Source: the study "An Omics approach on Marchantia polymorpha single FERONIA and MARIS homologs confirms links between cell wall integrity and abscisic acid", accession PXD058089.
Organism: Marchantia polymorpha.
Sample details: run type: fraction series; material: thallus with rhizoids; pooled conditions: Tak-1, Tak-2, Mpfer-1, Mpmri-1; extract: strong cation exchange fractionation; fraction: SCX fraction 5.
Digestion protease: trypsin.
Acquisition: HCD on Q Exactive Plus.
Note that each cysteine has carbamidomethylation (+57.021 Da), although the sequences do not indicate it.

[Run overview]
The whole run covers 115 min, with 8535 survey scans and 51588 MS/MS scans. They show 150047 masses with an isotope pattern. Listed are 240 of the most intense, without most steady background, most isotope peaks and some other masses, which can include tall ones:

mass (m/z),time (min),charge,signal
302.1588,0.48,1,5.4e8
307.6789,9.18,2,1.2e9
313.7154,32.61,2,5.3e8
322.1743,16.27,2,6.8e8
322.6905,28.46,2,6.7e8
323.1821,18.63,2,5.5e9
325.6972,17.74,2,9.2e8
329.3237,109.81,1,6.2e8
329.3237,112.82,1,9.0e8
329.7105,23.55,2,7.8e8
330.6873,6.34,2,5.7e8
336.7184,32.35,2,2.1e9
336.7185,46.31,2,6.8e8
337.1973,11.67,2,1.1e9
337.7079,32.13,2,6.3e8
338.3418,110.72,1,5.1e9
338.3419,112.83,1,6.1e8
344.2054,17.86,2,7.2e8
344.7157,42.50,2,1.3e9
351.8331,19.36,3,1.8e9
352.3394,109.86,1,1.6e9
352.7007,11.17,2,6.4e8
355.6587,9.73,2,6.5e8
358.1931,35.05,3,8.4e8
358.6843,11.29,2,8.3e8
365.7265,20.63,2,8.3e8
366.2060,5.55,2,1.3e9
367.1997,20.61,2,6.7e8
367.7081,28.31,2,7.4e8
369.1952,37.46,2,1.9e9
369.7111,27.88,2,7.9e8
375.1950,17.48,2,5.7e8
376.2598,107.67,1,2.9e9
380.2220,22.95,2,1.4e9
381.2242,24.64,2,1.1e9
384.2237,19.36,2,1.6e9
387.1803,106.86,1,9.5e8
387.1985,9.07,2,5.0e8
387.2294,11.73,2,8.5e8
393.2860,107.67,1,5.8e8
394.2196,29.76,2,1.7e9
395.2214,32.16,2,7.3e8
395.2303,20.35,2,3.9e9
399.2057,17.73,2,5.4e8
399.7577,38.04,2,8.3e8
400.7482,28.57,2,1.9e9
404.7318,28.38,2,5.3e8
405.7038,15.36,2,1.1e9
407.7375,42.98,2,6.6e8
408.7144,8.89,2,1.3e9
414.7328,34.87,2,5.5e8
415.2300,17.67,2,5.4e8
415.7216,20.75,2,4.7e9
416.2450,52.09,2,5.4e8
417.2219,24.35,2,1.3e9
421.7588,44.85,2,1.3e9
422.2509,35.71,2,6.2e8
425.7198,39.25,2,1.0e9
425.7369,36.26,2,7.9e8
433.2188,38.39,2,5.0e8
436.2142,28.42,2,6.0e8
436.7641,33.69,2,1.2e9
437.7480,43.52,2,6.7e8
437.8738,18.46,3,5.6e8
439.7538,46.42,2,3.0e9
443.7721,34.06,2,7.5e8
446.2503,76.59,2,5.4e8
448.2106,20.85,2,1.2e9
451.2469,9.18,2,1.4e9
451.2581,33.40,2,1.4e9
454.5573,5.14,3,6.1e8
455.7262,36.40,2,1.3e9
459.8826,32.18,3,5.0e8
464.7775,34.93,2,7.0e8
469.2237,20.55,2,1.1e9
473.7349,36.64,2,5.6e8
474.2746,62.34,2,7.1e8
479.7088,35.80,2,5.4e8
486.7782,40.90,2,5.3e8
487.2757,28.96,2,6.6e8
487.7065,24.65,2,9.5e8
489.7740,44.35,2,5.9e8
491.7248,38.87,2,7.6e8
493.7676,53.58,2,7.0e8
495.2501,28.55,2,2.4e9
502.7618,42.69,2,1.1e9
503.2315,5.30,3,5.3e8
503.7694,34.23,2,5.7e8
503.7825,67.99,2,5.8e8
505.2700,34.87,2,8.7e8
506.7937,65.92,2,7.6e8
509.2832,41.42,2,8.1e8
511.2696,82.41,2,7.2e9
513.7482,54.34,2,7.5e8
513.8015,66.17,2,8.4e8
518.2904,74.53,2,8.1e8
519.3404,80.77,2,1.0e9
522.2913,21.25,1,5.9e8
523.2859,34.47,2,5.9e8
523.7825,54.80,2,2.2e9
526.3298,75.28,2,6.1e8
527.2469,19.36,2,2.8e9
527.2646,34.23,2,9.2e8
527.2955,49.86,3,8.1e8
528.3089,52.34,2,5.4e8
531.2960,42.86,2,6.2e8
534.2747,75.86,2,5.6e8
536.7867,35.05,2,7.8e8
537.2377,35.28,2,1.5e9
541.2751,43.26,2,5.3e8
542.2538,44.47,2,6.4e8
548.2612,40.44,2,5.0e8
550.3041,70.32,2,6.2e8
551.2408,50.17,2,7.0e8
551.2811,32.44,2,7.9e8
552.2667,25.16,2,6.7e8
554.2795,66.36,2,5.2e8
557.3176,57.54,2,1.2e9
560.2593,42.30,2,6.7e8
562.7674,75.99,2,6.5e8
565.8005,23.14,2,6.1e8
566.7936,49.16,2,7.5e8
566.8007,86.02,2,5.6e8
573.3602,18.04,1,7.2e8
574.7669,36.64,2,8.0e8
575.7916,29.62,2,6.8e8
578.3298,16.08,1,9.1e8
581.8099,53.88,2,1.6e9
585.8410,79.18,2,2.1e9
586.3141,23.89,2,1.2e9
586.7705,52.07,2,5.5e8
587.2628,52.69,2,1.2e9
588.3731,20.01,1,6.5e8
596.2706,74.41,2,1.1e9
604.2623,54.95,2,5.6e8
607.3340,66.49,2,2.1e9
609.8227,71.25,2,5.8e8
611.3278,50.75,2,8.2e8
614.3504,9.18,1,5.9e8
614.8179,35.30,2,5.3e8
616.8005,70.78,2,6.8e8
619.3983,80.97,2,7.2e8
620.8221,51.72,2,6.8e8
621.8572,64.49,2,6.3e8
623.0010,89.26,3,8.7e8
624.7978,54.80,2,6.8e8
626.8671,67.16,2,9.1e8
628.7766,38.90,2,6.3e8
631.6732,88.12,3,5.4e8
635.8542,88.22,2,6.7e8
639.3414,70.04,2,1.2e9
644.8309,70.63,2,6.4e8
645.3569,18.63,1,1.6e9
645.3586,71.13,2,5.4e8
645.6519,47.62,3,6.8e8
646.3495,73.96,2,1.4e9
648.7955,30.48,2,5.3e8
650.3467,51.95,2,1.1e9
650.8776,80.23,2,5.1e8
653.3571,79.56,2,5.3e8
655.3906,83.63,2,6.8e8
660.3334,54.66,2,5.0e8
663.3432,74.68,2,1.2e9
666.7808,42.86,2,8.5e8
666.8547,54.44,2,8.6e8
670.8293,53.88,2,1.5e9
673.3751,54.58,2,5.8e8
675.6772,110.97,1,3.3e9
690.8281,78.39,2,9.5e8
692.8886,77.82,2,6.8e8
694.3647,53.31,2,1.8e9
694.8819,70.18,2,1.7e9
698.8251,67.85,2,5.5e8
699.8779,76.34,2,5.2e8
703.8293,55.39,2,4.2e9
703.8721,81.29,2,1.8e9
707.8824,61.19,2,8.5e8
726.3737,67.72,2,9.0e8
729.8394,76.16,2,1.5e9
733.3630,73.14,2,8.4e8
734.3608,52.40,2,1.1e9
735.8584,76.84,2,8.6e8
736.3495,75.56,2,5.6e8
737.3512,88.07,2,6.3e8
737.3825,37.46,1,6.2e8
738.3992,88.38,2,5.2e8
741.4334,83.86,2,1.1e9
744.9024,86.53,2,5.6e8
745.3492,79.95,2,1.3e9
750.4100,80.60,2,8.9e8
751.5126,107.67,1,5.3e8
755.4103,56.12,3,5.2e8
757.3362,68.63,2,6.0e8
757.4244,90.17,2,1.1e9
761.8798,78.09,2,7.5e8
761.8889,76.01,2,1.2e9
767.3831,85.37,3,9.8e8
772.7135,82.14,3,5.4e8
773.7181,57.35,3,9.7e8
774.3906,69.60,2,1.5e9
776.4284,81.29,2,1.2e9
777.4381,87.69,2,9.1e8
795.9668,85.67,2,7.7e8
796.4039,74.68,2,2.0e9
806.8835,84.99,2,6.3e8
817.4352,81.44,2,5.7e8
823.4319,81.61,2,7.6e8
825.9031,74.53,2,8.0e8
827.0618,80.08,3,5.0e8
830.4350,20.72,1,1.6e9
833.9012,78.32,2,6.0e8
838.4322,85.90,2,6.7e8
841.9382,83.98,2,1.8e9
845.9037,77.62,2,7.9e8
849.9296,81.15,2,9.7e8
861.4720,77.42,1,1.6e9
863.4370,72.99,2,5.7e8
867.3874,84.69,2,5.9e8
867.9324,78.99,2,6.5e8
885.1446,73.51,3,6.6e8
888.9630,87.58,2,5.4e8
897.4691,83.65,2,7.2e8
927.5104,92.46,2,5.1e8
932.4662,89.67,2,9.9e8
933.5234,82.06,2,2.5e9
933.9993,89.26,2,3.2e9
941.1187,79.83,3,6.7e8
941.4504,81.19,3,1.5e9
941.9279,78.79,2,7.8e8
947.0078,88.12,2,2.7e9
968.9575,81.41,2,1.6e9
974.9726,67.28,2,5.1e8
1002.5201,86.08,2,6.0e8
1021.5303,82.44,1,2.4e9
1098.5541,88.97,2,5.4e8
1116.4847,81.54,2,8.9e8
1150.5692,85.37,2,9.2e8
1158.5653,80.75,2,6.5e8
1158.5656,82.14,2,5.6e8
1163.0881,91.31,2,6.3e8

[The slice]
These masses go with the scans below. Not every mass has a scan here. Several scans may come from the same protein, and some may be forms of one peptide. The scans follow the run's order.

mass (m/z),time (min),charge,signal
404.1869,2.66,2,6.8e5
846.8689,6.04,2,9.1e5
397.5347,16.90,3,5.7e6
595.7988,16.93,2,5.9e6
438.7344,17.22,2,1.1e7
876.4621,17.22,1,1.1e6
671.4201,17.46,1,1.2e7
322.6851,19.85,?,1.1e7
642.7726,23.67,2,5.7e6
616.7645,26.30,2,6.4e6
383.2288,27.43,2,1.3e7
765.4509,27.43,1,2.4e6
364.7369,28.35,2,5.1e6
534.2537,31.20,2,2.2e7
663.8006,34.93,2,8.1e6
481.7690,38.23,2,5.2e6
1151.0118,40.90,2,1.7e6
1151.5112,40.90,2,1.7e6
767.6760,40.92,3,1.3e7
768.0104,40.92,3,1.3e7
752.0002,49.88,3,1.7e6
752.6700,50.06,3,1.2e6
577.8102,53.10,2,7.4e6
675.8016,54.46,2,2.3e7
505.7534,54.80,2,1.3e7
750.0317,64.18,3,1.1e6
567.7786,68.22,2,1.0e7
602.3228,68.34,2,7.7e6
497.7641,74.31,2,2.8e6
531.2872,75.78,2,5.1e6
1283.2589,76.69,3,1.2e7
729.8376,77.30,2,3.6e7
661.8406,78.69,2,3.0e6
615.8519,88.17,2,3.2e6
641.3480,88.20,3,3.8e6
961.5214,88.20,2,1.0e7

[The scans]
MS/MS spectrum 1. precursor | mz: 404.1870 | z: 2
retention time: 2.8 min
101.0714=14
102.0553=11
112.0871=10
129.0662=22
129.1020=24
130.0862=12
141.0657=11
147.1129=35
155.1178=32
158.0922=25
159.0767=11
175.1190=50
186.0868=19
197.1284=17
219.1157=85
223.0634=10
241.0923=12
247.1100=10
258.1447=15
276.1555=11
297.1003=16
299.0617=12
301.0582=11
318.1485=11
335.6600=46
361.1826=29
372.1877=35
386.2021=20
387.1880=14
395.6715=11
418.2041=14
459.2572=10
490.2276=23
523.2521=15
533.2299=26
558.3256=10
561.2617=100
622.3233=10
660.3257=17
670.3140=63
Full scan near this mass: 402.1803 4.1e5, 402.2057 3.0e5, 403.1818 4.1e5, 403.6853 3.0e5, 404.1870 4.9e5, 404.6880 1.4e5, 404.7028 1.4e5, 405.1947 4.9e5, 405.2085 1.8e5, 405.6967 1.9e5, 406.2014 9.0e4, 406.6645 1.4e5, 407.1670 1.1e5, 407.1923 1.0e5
Labelled peaks: 175.12 [y1 +R], 361.18 [y3 +GE], 490.23 [y4 +E], 561.26 [y5 +A], 660.33 [y6 +V], 247.11 [b2 +M[+15.9949]V], 318.15 [b3 +A], 158.09 [y1-NH3], 219.12 [a2], 372.19 [prec-CH4SO++], 395.67 [prec-NH3++], 102.06 [immonium E], 112.09 [immonium R-NH3]
Likeliest peptide: M[+15.9949]VAEGER
Estimated probability: 0.99

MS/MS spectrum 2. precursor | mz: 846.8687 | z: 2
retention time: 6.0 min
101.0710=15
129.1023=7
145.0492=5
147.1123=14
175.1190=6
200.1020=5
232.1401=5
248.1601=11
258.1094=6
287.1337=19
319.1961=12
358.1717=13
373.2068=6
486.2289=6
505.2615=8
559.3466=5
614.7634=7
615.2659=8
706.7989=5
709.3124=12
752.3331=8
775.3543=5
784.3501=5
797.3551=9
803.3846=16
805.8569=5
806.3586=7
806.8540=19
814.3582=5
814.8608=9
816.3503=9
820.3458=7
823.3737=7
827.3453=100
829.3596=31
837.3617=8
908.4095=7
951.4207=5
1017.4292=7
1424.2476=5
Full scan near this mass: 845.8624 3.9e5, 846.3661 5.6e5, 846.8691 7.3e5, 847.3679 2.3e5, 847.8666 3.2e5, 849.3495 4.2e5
Labelled peaks: -
Likeliest peptide: no reliable match

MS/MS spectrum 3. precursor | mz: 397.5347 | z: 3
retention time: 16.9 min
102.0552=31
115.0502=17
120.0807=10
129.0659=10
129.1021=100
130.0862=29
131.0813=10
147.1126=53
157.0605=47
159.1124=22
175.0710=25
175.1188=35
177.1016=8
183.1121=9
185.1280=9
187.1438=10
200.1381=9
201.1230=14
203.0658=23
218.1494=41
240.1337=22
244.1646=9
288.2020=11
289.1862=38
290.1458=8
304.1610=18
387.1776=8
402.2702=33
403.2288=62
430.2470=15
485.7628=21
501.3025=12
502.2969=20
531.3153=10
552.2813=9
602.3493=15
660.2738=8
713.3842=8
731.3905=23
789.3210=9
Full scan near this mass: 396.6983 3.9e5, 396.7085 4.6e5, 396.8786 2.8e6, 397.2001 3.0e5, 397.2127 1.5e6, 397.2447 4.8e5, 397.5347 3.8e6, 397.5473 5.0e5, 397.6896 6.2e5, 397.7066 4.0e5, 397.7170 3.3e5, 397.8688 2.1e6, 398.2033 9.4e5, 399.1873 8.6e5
Labelled peaks: 147.11 [y1 +K], 218.15 [y2 +A], 289.19 [y3 +A], 402.27 [y4 +L], 531.32 [y5 +E], 602.35 [y6 +A], 731.39 [y7 +E], 430.25 [y8++ +K], 552.28 [y10++ +DE], 203.07 [b2 +SD], 789.32 [b7], 129.10 [y1-H2O], 130.09 [y1-NH3], 200.14 [y2-H2O], 201.12 [y2-NH3], 713.38 [y7-H2O], 485.76 [y9-H2O++], 175.07 [a2], 185.13 [int LA], 102.06 [immonium E]
Likeliest peptide: SDEKEAELAAK
Estimated probability: 0.99

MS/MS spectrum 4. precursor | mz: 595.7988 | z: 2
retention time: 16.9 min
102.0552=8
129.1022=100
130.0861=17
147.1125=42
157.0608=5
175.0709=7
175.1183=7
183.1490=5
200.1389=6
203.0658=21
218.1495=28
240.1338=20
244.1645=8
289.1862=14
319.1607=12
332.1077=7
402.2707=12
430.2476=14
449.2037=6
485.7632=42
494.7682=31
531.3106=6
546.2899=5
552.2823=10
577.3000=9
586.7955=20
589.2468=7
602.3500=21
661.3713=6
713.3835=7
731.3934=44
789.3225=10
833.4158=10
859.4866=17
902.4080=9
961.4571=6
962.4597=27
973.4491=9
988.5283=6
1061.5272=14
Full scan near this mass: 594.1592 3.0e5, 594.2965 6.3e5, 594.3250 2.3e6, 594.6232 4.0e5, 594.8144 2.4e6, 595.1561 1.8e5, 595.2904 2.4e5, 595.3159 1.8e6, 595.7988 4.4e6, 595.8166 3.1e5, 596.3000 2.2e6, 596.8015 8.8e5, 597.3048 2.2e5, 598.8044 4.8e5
The same neutral mass as scan 3, in a different charge state and at about the same time. Recurring here: scan 3's y2, y3, y4, y5, y6, y7, y8++ and y10++.
Labelled peaks: 147.11 [y1 +K], 218.15 [y2 +A], 289.19 [y3 +A], 402.27 [y4 +L], 531.31 [y5 +E], 602.35 [y6 +A], 731.39 [y7 +E], 859.49 [y8 +K], 430.25 [y8++], 988.53 [y9 +E], 494.77 [y9++], 552.28 [y10++ +D], 203.07 [b2 +SD], 332.11 [b3 +E], 589.25 [b5 +KE], 789.32 [b7 +AE], 902.41 [b8 +L], 973.45 [b9 +A], 129.10 [y1-H2O], 130.09 [y1-NH3], 200.14 [y2-H2O], 713.38 [y7-H2O], 485.76 [y9-H2O++], 175.07 [a2], 586.80 [prec-H2O++], 102.06 [immonium E]
Likeliest peptide: SDEKEAELAAK
Estimated probability: 0.99

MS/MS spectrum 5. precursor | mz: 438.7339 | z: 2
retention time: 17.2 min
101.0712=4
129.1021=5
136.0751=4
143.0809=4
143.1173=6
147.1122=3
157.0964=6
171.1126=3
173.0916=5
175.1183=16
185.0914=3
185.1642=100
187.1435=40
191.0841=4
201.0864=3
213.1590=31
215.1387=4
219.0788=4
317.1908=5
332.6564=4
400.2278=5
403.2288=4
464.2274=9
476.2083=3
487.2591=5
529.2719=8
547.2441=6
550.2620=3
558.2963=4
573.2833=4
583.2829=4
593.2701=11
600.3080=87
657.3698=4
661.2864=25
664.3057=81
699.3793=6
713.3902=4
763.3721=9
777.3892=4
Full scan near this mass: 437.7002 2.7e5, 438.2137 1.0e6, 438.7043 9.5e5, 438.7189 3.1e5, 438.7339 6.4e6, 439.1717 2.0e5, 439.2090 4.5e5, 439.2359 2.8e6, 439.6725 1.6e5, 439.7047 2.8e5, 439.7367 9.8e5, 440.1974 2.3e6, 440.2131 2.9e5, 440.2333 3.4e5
Labelled peaks: 175.12 [y1 +R], 317.19 [y3 +AA], 464.23 [y4 +M[+15.9949]], 593.27 [y5 +E], 664.31 [y6 +A], 332.66 [y6++], 763.37 [y7 +V], 213.16 [b2 +LV], 400.23 [y4-CH4SO], 529.27 [y5-CH4SO], 600.31 [y6-CH4SO], 699.38 [y7-CH4SO], 185.16 [a2], 143.08 [int AA], 143.12 [int VA-CO], 171.11 [int VA], 173.09 [int AE-CO], 191.08 [int M[+15.9949]A-CO], 201.09 [int AE], 219.08 [int M[+15.9949]A]
Likeliest peptide: LVAEM[+15.9949]AAR
Estimated probability: 0.99

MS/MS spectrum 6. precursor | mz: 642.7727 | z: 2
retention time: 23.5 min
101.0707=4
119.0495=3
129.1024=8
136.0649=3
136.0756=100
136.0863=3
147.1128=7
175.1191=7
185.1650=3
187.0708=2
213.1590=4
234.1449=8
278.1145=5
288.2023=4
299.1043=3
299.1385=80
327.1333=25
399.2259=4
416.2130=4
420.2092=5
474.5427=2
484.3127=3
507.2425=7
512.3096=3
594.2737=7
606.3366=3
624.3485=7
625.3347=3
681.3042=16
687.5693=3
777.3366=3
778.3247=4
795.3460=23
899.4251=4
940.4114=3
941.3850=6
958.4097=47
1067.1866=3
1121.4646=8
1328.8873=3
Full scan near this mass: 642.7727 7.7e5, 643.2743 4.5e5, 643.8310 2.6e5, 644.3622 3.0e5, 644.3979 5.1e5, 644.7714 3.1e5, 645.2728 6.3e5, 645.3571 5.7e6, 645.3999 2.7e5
Labelled peaks: 147.11 [y1 +K], 234.14 [y2 +S], 420.21 [y4 +GE], 507.24 [y5 +S], 594.27 [y6 +S], 681.30 [y7 +S], 795.35 [y8 +N], 958.41 [y9 +Y], 1121.46 [y10 +Y], 327.13 [b2 +YY], 129.10 [y1-H2O], 777.34 [y8-H2O], 778.32 [y8-NH3], 941.39 [y9-NH3], 299.14 [a2], 187.07 [int GE], 278.11 [int YN], 136.08 [immonium Y]
Likeliest peptide: YYYNSSSGESK
Estimated probability: 0.99

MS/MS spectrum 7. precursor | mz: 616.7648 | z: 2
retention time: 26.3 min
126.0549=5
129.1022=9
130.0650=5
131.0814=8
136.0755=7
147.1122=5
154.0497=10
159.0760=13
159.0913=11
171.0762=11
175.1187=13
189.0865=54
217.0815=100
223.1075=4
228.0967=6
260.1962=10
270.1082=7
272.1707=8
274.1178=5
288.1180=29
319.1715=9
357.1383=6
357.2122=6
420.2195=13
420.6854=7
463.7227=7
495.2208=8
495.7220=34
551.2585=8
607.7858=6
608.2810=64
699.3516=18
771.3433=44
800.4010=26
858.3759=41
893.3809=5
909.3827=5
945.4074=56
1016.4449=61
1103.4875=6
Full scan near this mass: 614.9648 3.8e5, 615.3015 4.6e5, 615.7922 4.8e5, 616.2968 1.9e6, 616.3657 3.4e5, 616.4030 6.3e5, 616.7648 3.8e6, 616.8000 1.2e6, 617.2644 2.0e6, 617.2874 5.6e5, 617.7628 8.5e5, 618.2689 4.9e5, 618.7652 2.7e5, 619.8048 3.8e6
Labelled peaks: 175.12 [y1 +R], 319.17 [y3 +GS], 420.22 [y4 +T], 551.26 [y5 +M], 608.28 [y6 +G], 771.34 [y7 +Y], 858.38 [y8 +S], 945.41 [y9 +S], 1016.44 [y10 +A], 217.08 [b2 +SE], 288.12 [b3 +A], 420.69 [y8-H2O++], 270.11 [b3-H2O], 357.14 [b4-H2O], 189.09 [a2], 131.08 [int AS-CO], 159.08 [int AS], 136.08 [immonium Y]
Likeliest peptide: SEASSYGMTGSR
Estimated probability: 0.99

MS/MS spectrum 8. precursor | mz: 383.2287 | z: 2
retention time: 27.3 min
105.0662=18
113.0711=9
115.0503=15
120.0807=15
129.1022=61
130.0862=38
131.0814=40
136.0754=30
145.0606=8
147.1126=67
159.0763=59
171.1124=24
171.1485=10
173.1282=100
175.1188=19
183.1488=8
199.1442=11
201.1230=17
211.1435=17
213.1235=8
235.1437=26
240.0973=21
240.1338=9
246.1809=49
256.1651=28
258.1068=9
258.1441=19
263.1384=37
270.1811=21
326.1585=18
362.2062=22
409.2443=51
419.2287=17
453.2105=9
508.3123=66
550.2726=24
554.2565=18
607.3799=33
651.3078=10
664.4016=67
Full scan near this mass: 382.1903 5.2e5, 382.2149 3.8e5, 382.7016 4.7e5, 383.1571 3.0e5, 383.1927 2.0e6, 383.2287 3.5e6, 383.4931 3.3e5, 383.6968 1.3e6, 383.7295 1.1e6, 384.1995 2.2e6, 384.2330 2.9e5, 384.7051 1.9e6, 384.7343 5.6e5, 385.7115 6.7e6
Labelled peaks: 147.11 [y1 +K], 246.18 [y2 +V], 409.24 [y3 +Y], 508.31 [y4 +V], 607.38 [y5 +V], 664.40 [y6 +G], 159.08 [b2 +TG], 258.14 [b3 +V], 129.10 [y1-H2O], 130.09 [y1-NH3], 240.13 [b3-H2O], 131.08 [a2], 171.15 [int VV-CO], 199.14 [int VV], 235.14 [int VY-CO], 256.17 [int GVV], 263.14 [int VY], 362.21 [int VVY], 419.23 [int GVVY], 136.08 [immonium Y]
Likeliest peptide: TGVVYVK
Estimated probability: 0.99

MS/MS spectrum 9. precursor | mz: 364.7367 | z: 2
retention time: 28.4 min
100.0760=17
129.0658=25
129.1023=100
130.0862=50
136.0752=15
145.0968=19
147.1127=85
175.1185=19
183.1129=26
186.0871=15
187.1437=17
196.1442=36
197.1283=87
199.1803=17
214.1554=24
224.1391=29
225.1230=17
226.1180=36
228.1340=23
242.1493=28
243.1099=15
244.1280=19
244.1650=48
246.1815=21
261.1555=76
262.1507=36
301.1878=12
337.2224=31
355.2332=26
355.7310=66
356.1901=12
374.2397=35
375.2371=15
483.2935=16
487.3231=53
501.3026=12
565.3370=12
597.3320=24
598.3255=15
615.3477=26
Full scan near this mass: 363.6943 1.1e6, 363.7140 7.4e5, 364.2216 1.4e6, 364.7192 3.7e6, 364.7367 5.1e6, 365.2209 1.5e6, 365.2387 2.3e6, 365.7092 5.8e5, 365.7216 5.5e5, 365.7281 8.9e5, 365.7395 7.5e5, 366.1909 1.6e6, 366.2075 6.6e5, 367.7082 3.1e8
Labelled peaks: -
Likeliest peptide: none found

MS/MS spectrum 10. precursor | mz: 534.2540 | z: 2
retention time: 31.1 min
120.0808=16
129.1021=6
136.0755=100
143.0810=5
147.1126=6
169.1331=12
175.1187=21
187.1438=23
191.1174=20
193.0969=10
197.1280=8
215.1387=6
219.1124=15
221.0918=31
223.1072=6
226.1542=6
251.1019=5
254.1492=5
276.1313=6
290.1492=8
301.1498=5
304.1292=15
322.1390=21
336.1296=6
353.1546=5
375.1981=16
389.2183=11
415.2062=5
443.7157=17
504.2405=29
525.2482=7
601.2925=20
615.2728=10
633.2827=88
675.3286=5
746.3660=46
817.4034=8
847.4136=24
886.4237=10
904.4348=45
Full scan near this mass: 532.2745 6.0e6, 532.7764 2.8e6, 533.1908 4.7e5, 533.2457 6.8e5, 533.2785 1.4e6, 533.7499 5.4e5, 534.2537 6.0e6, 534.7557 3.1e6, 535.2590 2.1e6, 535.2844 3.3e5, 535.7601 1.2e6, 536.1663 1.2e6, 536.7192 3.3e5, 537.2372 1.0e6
Labelled peaks: 175.12 [y1 +R], 375.20 [y3 +AE], 504.24 [y4 +E], 633.28 [y5 +E], 746.37 [y6 +I], 847.41 [y7 +T], 904.43 [y8 +G], 221.09 [b2 +YG], 322.14 [b3 +T], 615.27 [y5-H2O], 415.21 [y7-H2O++], 886.42 [y8-H2O], 443.72 [y8-H2O++], 304.13 [b3-H2O], 193.10 [a2], 525.25 [prec-H2O++], 187.14 [int TI-CO], 197.13 [int TI-H2O], 215.14 [int TI], 136.08 [immonium Y]
Likeliest peptide: YGTIEEAER
Estimated probability: 0.99

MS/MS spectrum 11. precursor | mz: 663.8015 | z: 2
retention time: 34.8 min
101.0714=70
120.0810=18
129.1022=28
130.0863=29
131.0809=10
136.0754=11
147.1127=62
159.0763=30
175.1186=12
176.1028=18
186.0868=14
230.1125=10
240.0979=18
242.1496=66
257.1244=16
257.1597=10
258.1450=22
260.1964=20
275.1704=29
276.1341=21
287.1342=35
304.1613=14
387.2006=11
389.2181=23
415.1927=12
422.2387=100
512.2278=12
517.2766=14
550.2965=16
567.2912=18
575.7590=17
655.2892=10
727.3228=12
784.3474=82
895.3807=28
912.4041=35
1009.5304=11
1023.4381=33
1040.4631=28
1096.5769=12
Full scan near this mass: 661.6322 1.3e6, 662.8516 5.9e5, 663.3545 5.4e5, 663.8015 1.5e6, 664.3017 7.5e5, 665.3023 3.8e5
Labelled peaks: 147.11 [y1 +K], 260.20 [y2 +I], 567.29 [y4 +CF], 727.32 [y5 +C], 784.35 [y6 +G], 912.40 [y7 +Q], 1040.46 [y8 +Q], 159.08 [b2 +TG], 287.13 [b3 +Q], 415.19 [b4 +Q], 129.10 [y1-H2O], 130.09 [y1-NH3], 895.38 [y7-NH3], 1023.44 [y8-NH3], 131.08 [a2], 387.20 [a4], 655.29 [prec-NH3++], 186.09 [int GQ], 257.12 [int QQ], 101.07 [immonium Q], 120.08 [immonium F]
Likeliest peptide: TGQQQGCCFIK
Estimated probability: 0.99

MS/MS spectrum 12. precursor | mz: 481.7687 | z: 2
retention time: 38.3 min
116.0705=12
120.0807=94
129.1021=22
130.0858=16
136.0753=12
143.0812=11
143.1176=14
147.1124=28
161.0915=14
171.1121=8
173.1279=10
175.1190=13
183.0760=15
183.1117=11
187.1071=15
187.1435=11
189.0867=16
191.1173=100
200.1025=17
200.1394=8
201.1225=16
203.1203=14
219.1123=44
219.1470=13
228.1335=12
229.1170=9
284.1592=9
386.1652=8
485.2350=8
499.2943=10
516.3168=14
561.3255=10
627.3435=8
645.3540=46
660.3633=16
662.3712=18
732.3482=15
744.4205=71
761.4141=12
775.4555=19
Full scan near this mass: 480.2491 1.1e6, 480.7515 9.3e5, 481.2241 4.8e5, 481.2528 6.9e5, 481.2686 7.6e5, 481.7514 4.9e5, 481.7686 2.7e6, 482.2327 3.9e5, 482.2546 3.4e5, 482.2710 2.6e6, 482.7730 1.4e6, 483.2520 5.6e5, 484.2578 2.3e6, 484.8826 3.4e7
Labelled peaks: 147.11 [y1 +K], 516.32 [y4 +QQI], 645.35 [y5 +E], 744.42 [y6 +V], 219.11 [b2 +AF], 129.10 [y1-H2O], 130.09 [y1-NH3], 627.34 [y5-H2O], 191.12 [a2], 201.12 [int VE-CO], 229.12 [int VE], 386.17 [int EQQ], 485.24 [int VEQQ], 120.08 [immonium F]
Likeliest peptide: AFVEQQIK
Estimated probability: 0.99

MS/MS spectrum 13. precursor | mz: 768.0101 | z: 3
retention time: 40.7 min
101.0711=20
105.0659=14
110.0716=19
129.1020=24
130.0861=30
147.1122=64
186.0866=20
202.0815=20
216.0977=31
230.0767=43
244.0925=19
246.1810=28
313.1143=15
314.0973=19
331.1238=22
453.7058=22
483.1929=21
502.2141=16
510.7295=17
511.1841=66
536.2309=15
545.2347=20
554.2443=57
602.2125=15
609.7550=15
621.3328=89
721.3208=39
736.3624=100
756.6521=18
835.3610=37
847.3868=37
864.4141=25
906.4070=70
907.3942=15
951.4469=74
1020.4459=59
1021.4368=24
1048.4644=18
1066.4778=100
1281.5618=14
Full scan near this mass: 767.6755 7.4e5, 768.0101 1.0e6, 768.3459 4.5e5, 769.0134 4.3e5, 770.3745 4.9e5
Labelled peaks: 147.11 [y1 +K], 246.18 [y2 +V], 621.33 [y6], 736.36 [y7 +D], 864.41 [y8 +Q], 951.45 [y9 +S], 1066.48 [y10 +D], 1281.56 [y12 +SQ], 847.39 [y16++], 230.08 [b2 +DN], 511.18 [b5 +SGH], 721.32 [b7 +PI], 835.36 [b8 +N], 906.41 [b9 +A], 453.71 [b9++], 1020.45 [b10 +N], 510.73 [b10++], 554.24 [b11++ +S], 129.10 [y1-H2O], 130.09 [y1-NH3], 1048.46 [y10-H2O], 502.21 [b10-NH3++], 545.23 [b11-H2O++], 609.76 [b12-NH3++], 202.08 [a2], 483.19 [a5], 186.09 [int NA], 216.10 [int SQ], 244.09 [int QD], 313.11 [int SQD-H2O], 331.12 [int SQD], 101.07 [immonium Q], 110.07 [immonium H]
Likeliest peptide: DNSGHPINANSQDSQDGGNFVK as its M+1 isotope
Estimated probability: 0.99

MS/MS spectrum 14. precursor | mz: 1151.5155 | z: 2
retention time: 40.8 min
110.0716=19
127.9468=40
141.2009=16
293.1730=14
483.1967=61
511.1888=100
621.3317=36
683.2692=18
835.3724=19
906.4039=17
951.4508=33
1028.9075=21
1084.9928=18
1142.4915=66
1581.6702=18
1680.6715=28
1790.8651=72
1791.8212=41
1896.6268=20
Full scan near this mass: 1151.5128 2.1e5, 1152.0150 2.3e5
Labelled peaks: 621.33 [y6], 951.45 [y9 +SQD], 1790.87 [y17], 511.19 [b5], 835.37 [b8 +PIN], 906.40 [b9 +A], 1680.67 [b16], 1084.99 [y21-NH3++], 483.20 [a5], 1142.49 [prec-NH3++], 110.07 [immonium H]
Likeliest peptide: DNSGHPINANSQDSQDGGNFVK as its M+1 isotope
Estimated probability: 0.40
Close rivals: DNSGHPINAN[+0.9840]SQDSQDGGNFVK - 0.10; DNSGHPINANSQ[+0.9840]DSQDGGNFVK - 0.10

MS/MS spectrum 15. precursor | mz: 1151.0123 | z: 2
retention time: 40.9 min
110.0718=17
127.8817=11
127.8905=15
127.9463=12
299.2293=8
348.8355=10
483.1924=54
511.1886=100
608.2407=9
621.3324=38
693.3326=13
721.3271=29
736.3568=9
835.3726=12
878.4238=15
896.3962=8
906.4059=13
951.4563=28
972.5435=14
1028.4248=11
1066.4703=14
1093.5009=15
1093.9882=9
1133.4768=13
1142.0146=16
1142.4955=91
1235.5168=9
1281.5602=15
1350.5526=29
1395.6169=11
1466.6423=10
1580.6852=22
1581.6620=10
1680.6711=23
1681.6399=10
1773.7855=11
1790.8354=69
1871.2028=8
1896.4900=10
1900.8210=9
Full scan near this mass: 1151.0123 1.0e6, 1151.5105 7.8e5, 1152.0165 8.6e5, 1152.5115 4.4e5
Labelled peaks: 621.33 [y6], 736.36 [y7 +D], 951.46 [y9 +SQ], 1066.47 [y10 +D], 1281.56 [y12 +SQ], 1395.62 [y13 +N], 1466.64 [y14 +A], 1580.69 [y15 +N], 1790.84 [y17 +PI], 1093.50 [y21++], 511.19 [b5], 608.24 [b6 +P], 721.33 [b7 +I], 835.37 [b8 +N], 906.41 [b9 +A], 1235.52 [b12 +NSQ], 1350.55 [b13 +D], 1680.67 [b16 +SQD], 1028.42 [b20++], 1773.79 [y17-NH3], 483.19 [a5], 693.33 [a7], 1142.01 [prec-H2O++], 1142.50 [prec-NH3++], 110.07 [immonium H]
Likeliest peptide: DNSGHPINANSQDSQDGGNFVK
Estimated probability: 0.99

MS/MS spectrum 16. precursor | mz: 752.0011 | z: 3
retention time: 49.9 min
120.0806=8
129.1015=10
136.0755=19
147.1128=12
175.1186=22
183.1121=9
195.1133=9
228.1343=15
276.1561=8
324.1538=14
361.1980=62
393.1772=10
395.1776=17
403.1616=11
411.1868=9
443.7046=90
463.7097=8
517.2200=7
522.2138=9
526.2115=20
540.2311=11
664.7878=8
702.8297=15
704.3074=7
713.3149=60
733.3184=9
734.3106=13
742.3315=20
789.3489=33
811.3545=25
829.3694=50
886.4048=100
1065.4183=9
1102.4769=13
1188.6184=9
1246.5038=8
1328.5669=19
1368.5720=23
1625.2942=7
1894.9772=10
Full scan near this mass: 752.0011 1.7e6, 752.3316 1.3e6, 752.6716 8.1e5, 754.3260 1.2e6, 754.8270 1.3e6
Labelled peaks: 175.12 [y1 +R], 361.20 [y2 +W], 789.35 [y6], 395.18 [y6++], 886.40 [y7 +P], 443.70 [y7++], 1102.48 [y9 +SE], 1328.57 [y11 +PE], 664.79 [y11++], 713.31 [y12++ +P], 517.22 [b5], 742.33 [b8 +PGA], 829.37 [b9 +S], 463.71 [b10++ +P], 1368.57 [b14], 733.32 [b15++ +P], 704.31 [y12-H2O++], 811.35 [b9-H2O], 195.11 [int PP], 324.15 [int PPE], 411.19 [int SPPE], 526.21 [int PPESD], 540.23 [int PPESE]
Likeliest peptide: KDADSPGASPPESEPPESDWR
Estimated probability: 0.90

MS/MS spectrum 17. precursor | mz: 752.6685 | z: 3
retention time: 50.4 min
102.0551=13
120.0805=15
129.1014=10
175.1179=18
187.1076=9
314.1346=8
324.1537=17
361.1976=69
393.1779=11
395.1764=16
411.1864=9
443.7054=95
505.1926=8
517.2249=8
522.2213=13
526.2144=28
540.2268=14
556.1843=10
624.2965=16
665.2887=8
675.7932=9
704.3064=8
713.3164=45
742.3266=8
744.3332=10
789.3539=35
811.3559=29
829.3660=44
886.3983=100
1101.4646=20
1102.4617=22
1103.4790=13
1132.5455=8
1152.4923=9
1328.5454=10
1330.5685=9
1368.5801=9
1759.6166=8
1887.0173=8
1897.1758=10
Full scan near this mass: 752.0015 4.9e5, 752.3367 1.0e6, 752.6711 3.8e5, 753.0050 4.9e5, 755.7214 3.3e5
Labelled peaks: 175.12 [y1 +R], 361.20 [y2 +W], 789.35 [y6], 395.18 [y6++], 886.40 [y7 +P], 443.71 [y7++], 1102.46 [y9 +SE], 713.32 [y12++ +PPE], 517.22 [b5], 742.33 [b8 +PGA], 829.37 [b9 +S], 1368.58 [b14], 704.31 [y12-H2O++], 811.36 [b9-H2O], 675.79 [b14-H2O++], 314.13 [int PES], 324.15 [int PPE], 411.19 [int SPPE], 526.21 [int PPESD], 540.23 [int PPESE], 102.06 [immonium E]
Likeliest peptide: KDADSPGASPPESEPPESDWR as its M+2 isotope
Estimated probability: 0.90

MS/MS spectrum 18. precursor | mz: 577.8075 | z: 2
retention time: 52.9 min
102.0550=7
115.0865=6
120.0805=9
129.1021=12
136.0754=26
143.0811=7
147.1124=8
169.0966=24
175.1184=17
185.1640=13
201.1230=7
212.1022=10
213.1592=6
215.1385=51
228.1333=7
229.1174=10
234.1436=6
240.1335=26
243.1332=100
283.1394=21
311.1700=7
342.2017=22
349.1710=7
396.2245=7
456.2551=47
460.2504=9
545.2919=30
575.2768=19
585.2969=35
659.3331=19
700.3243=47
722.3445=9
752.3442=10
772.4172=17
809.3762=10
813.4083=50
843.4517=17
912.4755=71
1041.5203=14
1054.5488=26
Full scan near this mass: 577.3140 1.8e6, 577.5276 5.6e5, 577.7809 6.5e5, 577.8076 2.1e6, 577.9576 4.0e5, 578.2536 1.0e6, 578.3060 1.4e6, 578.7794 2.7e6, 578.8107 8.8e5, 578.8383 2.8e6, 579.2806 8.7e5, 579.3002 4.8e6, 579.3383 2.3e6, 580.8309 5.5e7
Labelled peaks: 175.12 [y1 +R], 456.26 [y4 +PSP], 585.30 [y5 +E], 700.32 [y6 +D], 813.41 [y7 +L], 912.48 [y8 +V], 1041.52 [y9 +E], 243.13 [b2 +IE], 342.20 [b3 +V], 215.14 [a2], 185.16 [int VL-CO], 201.12 [int EV-CO], 213.16 [int VL], 229.12 [int EV], 102.06 [immonium E]
Likeliest peptide: IEVLDEPSPR
Estimated probability: 0.99

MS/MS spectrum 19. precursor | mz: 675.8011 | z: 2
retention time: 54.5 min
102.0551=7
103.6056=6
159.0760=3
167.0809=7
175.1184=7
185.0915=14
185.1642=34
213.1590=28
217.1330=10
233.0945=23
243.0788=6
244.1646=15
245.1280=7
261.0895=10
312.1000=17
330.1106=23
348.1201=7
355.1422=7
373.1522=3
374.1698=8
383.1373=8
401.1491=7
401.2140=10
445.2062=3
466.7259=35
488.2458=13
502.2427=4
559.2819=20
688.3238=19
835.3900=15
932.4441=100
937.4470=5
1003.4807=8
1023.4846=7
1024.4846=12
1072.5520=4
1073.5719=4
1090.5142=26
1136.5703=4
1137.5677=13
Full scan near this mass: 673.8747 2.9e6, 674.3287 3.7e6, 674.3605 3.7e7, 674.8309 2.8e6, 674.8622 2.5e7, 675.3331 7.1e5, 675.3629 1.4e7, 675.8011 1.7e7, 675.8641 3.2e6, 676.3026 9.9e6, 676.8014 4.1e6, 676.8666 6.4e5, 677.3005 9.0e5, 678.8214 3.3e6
Labelled peaks: 175.12 [y1 +R], 401.21 [y3 +PE], 488.25 [y4 +S], 559.28 [y5 +A], 688.32 [y6 +E], 835.39 [y7 +F], 932.44 [y8 +P], 466.73 [y8++], 1003.48 [y9 +A], 502.24 [y9++], 1090.51 [y10 +S], 261.09 [b2 +EM], 348.12 [b3 +S], 243.08 [b2-H2O], 330.11 [b3-H2O], 401.15 [b4-H2O], 102.06 [a1], 233.09 [a2], 159.08 [int SA], 167.08 [int SP-H2O], 185.09 [int SP], 217.13 [int PF-CO], 245.13 [int PF], 374.17 [int PFE], 445.21 [int APFE]
Likeliest peptide: EMSAPFEASPER
Estimated probability: 0.99

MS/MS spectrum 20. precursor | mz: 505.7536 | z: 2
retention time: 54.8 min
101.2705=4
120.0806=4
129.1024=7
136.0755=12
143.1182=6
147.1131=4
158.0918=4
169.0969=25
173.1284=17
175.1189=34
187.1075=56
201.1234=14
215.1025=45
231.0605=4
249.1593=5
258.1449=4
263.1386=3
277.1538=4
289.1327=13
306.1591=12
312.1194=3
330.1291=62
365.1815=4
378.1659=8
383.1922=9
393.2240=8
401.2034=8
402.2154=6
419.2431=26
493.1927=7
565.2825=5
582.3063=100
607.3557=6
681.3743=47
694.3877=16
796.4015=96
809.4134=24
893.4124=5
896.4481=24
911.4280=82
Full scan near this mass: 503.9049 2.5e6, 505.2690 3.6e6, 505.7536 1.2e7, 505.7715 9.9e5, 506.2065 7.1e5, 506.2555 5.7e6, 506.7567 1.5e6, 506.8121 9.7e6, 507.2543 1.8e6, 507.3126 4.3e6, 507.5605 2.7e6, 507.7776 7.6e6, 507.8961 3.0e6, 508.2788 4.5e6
Labelled peaks: 175.12 [y1 +R], 306.16 [y2 +M], 419.24 [y3 +I], 582.31 [y4 +Y], 681.37 [y5 +V], 796.40 [y6 +D], 911.43 [y7 +D], 215.10 [b2 +VD], 330.13 [b3 +D], 158.09 [y1-NH3], 289.13 [y2-NH3], 402.22 [y3-NH3], 565.28 [y4-NH3], 893.41 [y7-H2O], 312.12 [b3-H2O], 187.11 [a2], 231.06 [int DD], 249.16 [int YI-CO], 263.14 [int VY], 277.15 [int YI], 378.17 [int DVY], 493.19 [int DDVY], 136.08 [immonium Y]
Likeliest peptide: VDDVYIMR
Estimated probability: 0.99

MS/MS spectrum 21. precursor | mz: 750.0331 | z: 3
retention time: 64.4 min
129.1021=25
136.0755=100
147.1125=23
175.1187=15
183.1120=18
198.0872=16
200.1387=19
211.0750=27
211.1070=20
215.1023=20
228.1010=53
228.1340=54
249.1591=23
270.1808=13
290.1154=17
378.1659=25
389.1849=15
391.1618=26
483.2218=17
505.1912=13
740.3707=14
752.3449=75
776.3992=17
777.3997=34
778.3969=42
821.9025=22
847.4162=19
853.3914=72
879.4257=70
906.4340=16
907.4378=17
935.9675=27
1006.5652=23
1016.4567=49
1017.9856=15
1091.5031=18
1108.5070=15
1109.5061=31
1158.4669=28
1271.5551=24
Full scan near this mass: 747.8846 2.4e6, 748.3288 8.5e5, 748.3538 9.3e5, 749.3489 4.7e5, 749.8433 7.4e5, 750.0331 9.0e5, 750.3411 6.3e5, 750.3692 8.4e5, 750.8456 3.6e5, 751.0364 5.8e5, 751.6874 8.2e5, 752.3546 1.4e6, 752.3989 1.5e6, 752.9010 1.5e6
Labelled peaks: 147.11 [y1 +K], 778.40 [y14++], 821.90 [y15++ +S], 879.43 [y16++ +D], 935.97 [y17++ +L], 215.10 [b2 +VD], 378.17 [b3 +Y], 129.10 [y1-H2O], 1006.57 [y9-H2O], 136.08 [immonium Y]
Likeliest peptide: VDYLDSGEM[+15.9949]TPKPTPPPPYK
Estimated probability: 0.90

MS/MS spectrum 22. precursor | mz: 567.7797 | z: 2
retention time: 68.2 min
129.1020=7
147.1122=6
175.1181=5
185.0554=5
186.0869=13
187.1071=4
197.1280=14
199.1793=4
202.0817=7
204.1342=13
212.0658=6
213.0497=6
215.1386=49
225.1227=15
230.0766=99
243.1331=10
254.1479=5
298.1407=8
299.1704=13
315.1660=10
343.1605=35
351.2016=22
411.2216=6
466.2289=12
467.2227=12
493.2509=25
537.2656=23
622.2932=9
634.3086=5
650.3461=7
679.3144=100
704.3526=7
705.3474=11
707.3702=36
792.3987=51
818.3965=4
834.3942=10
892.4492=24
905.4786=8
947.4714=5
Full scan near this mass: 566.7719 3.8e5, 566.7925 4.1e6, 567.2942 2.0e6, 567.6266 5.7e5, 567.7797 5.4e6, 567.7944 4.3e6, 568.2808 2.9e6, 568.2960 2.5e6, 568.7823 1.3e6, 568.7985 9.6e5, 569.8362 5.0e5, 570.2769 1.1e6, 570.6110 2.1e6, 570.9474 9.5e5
Labelled peaks: 175.12 [y1 +R], 493.25 [y5], 622.29 [y6 +E], 679.31 [y7 +G], 792.40 [y8 +L], 905.48 [y9 +L], 230.08 [b2 +DN], 343.16 [b3 +L], 212.07 [b2-H2O], 213.05 [b2-NH3], 202.08 [a2], 315.17 [a3]
Likeliest peptide: DNLLGEGGFGR
Estimated probability: 0.99

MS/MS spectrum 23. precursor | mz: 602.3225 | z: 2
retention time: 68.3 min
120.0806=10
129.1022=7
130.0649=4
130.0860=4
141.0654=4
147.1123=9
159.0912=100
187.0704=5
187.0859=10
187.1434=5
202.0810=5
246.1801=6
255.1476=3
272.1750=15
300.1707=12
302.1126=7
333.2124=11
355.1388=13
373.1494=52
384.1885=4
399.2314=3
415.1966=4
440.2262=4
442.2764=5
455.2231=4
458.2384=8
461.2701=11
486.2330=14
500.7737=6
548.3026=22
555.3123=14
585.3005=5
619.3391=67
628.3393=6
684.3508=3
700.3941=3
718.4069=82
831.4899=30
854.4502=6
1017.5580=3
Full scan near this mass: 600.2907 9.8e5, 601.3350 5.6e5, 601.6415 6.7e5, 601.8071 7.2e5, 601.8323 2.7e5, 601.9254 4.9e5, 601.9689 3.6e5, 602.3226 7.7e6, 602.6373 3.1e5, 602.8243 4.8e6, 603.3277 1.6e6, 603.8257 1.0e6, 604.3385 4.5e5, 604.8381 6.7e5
Labelled peaks: 147.11 [y1 +K], 246.18 [y2 +V], 333.21 [y3 +S], 461.27 [y5 +GA], 548.30 [y6 +S], 619.34 [y7 +A], 718.41 [y8 +V], 831.49 [y9 +L], 187.07 [b2 +AD], 373.15 [b3 +W], 486.23 [b4 +L], 585.30 [b5 +V], 129.10 [y1-H2O], 130.09 [y1-NH3], 700.39 [y8-H2O], 500.77 [y10-NH3++], 355.14 [b3-H2O], 458.24 [a4], 272.18 [int WL-CO], 300.17 [int WL], 302.11 [int DW], 415.20 [int DWL], 159.09 [immonium W]
Likeliest peptide: ADWLVASGASVK
Estimated probability: 0.99

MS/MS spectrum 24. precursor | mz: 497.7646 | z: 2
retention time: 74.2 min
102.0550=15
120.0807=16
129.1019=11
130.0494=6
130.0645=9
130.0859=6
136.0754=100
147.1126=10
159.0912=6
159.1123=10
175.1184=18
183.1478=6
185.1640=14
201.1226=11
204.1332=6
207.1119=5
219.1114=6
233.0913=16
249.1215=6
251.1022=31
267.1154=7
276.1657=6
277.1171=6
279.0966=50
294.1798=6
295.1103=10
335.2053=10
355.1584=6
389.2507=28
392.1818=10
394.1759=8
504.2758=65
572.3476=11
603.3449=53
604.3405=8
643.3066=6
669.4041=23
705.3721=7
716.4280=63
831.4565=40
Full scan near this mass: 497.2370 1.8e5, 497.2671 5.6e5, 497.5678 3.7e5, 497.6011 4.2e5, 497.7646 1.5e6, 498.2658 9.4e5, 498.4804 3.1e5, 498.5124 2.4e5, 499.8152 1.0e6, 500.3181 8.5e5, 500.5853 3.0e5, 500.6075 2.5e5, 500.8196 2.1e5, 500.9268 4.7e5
Labelled peaks: 175.12 [y1 +R], 276.17 [y2 +T], 389.25 [y3 +L], 504.28 [y4 +D], 603.34 [y5 +V], 716.43 [y6 +L], 831.46 [y7 +D], 279.10 [b2 +YD], 392.18 [b3 +L], 251.10 [a2], 136.08 [immonium Y]
Likeliest peptide: YDLVDLTR
Estimated probability: 0.99

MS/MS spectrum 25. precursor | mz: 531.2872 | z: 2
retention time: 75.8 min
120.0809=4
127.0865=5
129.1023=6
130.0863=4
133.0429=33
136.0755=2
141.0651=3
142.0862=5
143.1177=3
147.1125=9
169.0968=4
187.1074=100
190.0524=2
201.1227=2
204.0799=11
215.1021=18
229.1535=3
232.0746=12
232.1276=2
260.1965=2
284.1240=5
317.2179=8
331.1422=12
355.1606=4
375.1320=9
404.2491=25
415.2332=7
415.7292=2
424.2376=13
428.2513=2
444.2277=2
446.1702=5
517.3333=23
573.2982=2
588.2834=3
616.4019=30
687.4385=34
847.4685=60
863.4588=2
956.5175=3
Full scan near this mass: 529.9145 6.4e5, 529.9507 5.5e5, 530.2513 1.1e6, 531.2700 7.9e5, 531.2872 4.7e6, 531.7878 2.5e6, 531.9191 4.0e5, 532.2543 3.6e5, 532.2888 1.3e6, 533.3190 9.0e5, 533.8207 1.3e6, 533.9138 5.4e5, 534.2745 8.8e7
Labelled peaks: 147.11 [y1 +K], 260.20 [y2 +L], 317.22 [y3 +G], 404.25 [y4 +S], 517.33 [y5 +I], 616.40 [y6 +V], 687.44 [y7 +A], 847.47 [y8 +C], 424.24 [y8++], 215.10 [b2 +DV], 375.13 [b3 +C], 446.17 [b4 +A], 129.10 [y1-H2O], 130.09 [y1-NH3], 415.23 [y8-H2O++], 415.73 [y8-NH3++], 187.11 [a2], 201.12 [int IS], 204.08 [int CA-CO], 232.07 [int CA], 331.14 [int VCA], 444.23 [int CAVI], 133.04 [immonium C(cam)]
Likeliest peptide: DVCAVISGLK
Estimated probability: 0.99

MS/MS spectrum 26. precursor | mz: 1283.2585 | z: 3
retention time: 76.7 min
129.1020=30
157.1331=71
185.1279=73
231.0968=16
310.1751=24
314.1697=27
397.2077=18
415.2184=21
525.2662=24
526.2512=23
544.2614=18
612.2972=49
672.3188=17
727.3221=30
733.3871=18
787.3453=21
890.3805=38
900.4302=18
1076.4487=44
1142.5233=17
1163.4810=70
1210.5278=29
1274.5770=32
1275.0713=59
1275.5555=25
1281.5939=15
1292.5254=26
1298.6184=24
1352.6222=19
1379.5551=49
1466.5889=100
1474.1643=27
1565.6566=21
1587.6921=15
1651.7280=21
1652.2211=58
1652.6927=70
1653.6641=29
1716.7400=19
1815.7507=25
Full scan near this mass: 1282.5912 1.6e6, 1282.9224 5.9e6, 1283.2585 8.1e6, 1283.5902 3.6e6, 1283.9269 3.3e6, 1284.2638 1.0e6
Labelled peaks: 310.18 [y2 +YK], 525.27 [y4 +SQ], 612.30 [y5 +S], 727.32 [y6 +D], 890.38 [y7 +Y], 1076.45 [y9 +GE], 1163.48 [y10 +S], 1292.53 [y11 +E], 1379.56 [y12 +S], 1466.59 [y13 +S], 1565.66 [y14 +V], 1652.69 [y15 +S], 1815.75 [y16 +Y], 1210.53 [y22++], 1274.58 [y23++ +K], 1352.62 [y25++ +GV], 185.13 [b2 +AL], 314.17 [b3 +E], 415.22 [b4 +T], 544.26 [b5 +E], 672.32 [b7 +GA], 787.35 [b8 +D], 900.43 [b9 +L], 1142.52 [b11 +NQ], 1298.62 [b13 +GV], 129.10 [y1-H2O], 397.21 [b4-H2O], 526.25 [b5-H2O], 1281.59 [b13-NH3], 157.13 [a2], 231.10 [int ET], 1275.07 [y23++ 13C]
Likeliest peptide: ALETEGADLNQGVKPGYSTVYSVSSESGEYDSSQYK as its M+2 isotope
Estimated probability: 0.98

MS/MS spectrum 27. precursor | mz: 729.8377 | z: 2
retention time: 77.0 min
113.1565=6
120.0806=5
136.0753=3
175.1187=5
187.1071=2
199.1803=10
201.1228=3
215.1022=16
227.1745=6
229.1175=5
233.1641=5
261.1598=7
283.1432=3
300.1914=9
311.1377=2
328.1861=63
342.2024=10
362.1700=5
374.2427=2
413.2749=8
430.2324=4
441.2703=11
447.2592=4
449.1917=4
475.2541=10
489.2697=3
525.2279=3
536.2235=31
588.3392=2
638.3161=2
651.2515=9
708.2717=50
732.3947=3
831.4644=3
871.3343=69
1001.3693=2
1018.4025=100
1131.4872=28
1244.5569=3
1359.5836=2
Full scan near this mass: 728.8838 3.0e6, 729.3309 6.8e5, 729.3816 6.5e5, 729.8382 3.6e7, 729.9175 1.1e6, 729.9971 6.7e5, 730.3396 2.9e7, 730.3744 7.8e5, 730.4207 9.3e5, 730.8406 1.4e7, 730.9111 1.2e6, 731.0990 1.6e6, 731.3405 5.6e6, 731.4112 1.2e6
Labelled peaks: -
Likeliest peptide: unassigned

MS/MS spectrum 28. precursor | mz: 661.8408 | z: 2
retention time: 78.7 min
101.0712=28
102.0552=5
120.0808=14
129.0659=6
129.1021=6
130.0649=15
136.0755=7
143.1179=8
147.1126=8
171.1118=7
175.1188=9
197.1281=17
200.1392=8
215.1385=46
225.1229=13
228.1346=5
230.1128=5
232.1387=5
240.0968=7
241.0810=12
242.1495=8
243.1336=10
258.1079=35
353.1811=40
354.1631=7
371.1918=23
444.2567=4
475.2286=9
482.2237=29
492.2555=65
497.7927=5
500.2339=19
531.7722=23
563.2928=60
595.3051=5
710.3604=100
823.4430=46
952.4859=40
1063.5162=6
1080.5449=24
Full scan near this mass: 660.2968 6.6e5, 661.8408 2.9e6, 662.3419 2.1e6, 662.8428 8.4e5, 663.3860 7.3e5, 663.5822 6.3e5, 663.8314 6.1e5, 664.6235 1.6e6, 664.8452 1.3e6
Labelled peaks: 175.12 [y1 +R], 232.14 [y2 +G], 492.26 [y4 +PY], 563.29 [y5 +A], 710.36 [y6 +F], 823.44 [y7 +L], 952.49 [y8 +E], 1080.54 [y9 +Q], 243.13 [b2 +EI], 371.19 [b3 +Q], 500.23 [b4 +E], 475.23 [y4-NH3], 1063.52 [y9-NH3], 531.77 [y9-H2O++], 225.12 [b2-H2O], 353.18 [b3-H2O], 354.16 [b3-NH3], 482.22 [b4-H2O], 595.31 [b5-H2O], 102.06 [a1], 215.14 [a2], 230.11 [int QE-CO], 240.10 [int QE-H2O], 242.15 [int IQ], 258.11 [int QE], 101.07 [immonium Q], 120.08 [immonium F], 136.08 [immonium Y]
Likeliest peptide: EIQELFAPYGR
Estimated probability: 0.99

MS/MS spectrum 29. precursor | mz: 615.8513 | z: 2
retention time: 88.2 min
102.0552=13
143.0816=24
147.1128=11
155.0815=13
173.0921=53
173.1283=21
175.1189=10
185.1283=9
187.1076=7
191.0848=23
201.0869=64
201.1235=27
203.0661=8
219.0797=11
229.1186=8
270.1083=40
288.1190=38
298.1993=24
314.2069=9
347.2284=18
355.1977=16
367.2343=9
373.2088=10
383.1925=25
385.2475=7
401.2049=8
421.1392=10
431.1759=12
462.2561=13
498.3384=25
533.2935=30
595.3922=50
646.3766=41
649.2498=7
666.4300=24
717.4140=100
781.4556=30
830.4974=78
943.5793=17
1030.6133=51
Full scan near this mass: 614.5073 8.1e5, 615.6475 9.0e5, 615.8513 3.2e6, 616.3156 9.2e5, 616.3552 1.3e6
Labelled peaks: 147.11 [y1 +K], 347.23 [y3 +SL], 462.26 [y4 +D], 533.29 [y5 +A], 646.38 [y6 +L], 717.41 [y7 +A], 830.50 [y8 +L], 943.58 [y9 +L], 1030.61 [y10 +S], 201.09 [b2 +AE], 288.12 [b3 +S], 401.20 [b4 +L], 270.11 [b3-H2O], 383.19 [b4-H2O], 173.09 [a2], 373.21 [a4], 173.13 [int SL-CO], 185.13 [int LA], 201.12 [int SL], 203.07 [int DS], 314.21 [int SLL], 385.25 [int SLLA], 102.06 [immonium E]
Likeliest peptide: AESLLALADSLK
Estimated probability: 0.99

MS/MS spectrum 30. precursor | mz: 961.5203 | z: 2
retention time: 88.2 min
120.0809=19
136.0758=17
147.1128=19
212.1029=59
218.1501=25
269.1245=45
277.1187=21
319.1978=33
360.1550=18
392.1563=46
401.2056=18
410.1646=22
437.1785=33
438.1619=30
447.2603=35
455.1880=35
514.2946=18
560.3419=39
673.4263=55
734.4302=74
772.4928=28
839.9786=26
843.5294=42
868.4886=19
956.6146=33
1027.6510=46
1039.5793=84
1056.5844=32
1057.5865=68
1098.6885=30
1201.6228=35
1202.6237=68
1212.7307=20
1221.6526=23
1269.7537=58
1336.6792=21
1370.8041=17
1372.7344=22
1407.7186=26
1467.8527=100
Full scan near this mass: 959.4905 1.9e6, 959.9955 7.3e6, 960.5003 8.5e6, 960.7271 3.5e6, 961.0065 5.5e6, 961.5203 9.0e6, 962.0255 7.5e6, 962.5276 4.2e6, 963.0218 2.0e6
Labelled peaks: 147.11 [y1 +K], 218.15 [y2 +A], 319.20 [y3 +T], 447.26 [y4 +Q], 560.34 [y5 +L], 673.43 [y6 +L], 772.49 [y7 +V], 843.53 [y8 +A], 956.61 [y9 +L], 1027.65 [y10 +A], 1098.69 [y11 +A], 1212.73 [y12 +N], 1269.75 [y13 +G], 1370.80 [y14 +T], 1467.85 [y15 +P], 734.43 [y15++], 839.98 [y17++ +PN], 868.49 [y18++ +G], 455.19 [b5], 437.18 [b5-H2O], 438.16 [b5-NH3], 212.10 [int PN], 269.12 [int GPN]
Likeliest peptide: EGGPNPTGNAALAVLLQTAK
Estimated probability: 0.99

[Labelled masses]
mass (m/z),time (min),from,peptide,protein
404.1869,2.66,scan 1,M[+15.9949]VAEGER,Smr domain-containing protein (A0AAF6AMY9)
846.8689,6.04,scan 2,no label,-
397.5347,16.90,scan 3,SDEKEAELAAK,C3H1-type domain-containing protein (A0A176W9I8)
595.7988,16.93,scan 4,SDEKEAELAAK,C3H1-type domain-containing protein (A0A176W9I8)
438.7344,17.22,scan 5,LVAEM[+15.9949]AAR,Smr domain-containing protein (A0AAF6AMY9)
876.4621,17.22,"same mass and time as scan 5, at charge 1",LVAEM[+15.9949]AAR,Smr domain-containing protein (A0AAF6AMY9)
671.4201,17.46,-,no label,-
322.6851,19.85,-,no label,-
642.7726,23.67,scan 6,YYYNSSSGESK,Uncharacterized protein (A0AAF6C012)
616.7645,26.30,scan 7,SEASSYGMTGSR,non-specific serine/threonine protein kinase (A0A176VL24)
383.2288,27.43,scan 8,TGVVYVK,Transcriptional regulatory protein (A0A176WE17)
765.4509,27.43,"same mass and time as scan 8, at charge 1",TGVVYVK,Transcriptional regulatory protein (A0A176WE17)
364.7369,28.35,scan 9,no label,-
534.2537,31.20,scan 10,YGTIEEAER,Uncharacterized protein (A0AAF6C012)
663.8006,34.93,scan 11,TGQQQGCCFIK,Uncharacterized protein (A0AAF6C012)
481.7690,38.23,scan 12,AFVEQQIK,Alpha-N-acetylglucosaminidase (A0AAF6BSU9)
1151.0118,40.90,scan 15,DNSGHPINANSQDSQDGGNFVK,Uncharacterized protein (A0AAF6C012)
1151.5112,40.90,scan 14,DNSGHPINANSQDSQDGGNFVK as its M+1 isotope (only a guess),"Uncharacterized protein (A0AAF6C012), if the peptide is right"
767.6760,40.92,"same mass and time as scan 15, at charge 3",DNSGHPINANSQDSQDGGNFVK,Uncharacterized protein (A0AAF6C012)
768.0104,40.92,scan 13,DNSGHPINANSQDSQDGGNFVK as its M+1 isotope,Uncharacterized protein (A0AAF6C012)
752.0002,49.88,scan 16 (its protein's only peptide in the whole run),KDADSPGASPPESEPPESDWR,Uncharacterized protein (A0A176VLL4) (rests on one peptide)
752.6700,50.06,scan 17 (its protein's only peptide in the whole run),KDADSPGASPPESEPPESDWR as its M+2 isotope,Uncharacterized protein (A0A176VLL4) (rests on one peptide)
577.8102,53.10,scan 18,IEVLDEPSPR,non-specific serine/threonine protein kinase (A0A176VL24)
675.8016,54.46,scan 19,EMSAPFEASPER,Smr domain-containing protein (A0AAF6AMY9)
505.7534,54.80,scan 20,VDDVYIMR,Uncharacterized protein (A0AAF6C012)
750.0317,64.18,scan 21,VDYLDSGEM[+15.9949]TPKPTPPPPYK,non-specific serine/threonine protein kinase (A0A176VL24)
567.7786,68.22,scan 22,DNLLGEGGFGR,non-specific serine/threonine protein kinase (A0A176VL24)
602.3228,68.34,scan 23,ADWLVASGASVK,Smr domain-containing protein (A0AAF6AMY9)
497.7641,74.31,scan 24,YDLVDLTR,Alpha-N-acetylglucosaminidase (A0AAF6BSU9)
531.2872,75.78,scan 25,DVCAVISGLK,Smr domain-containing protein (A0AAF6AMY9)
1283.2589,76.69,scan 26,ALETEGADLNQGVKPGYSTVYSVSSESGEYDSSQYK as its M+2 isotope,non-specific serine/threonine protein kinase (A0A176VL24)
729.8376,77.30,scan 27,no label,-
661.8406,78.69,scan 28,EIQELFAPYGR,Uncharacterized protein (A0AAF6C012)
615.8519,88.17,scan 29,AESLLALADSLK,Smr domain-containing protein (A0AAF6AMY9)
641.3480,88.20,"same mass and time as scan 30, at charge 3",EGGPNPTGNAALAVLLQTAK,Transcriptional regulatory protein (A0A176WE17)
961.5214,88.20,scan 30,EGGPNPTGNAALAVLLQTAK,Transcriptional regulatory protein (A0A176WE17)

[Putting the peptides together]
- Scans 1, 5, 19, 23, 25 and 29: 6 peptides of Smr domain-containing protein (Mp_1g08510, A0AAF6AMY9). These scans cover residues 207-216, 461-475, 637-648 and 726-749 of its 769 residues.
- Scans 6, 10, 11, 13, 15, 20 and 28: 6 peptides of Uncharacterized protein (Mp_7g15600, A0AAF6C012). These scans cover residues 88-109, 145-164, 214-232 and 578-588 of its 672 residues. Scan 14 may belong here too.
- Scans 7, 18, 21, 22 and 26: 5 peptides of non-specific serine/threonine protein kinase (AXG93_4170s1090, A0A176VL24). These scans cover residues 123-154, 203-213, 472-507 and 596-605 of its 725 residues.
- Scans 8 and 30: 2 peptides of Transcriptional regulatory protein (AXG93_3233s1150, A0A176WE17). These scans cover residues 162-181 and 270-276 of its 383 residues.
- Scans 12 and 24: 2 peptides of Alpha-N-acetylglucosaminidase (Mp_6g16860, A0AAF6BSU9). These scans cover residues 328-335 and 625-632 of its 816 residues.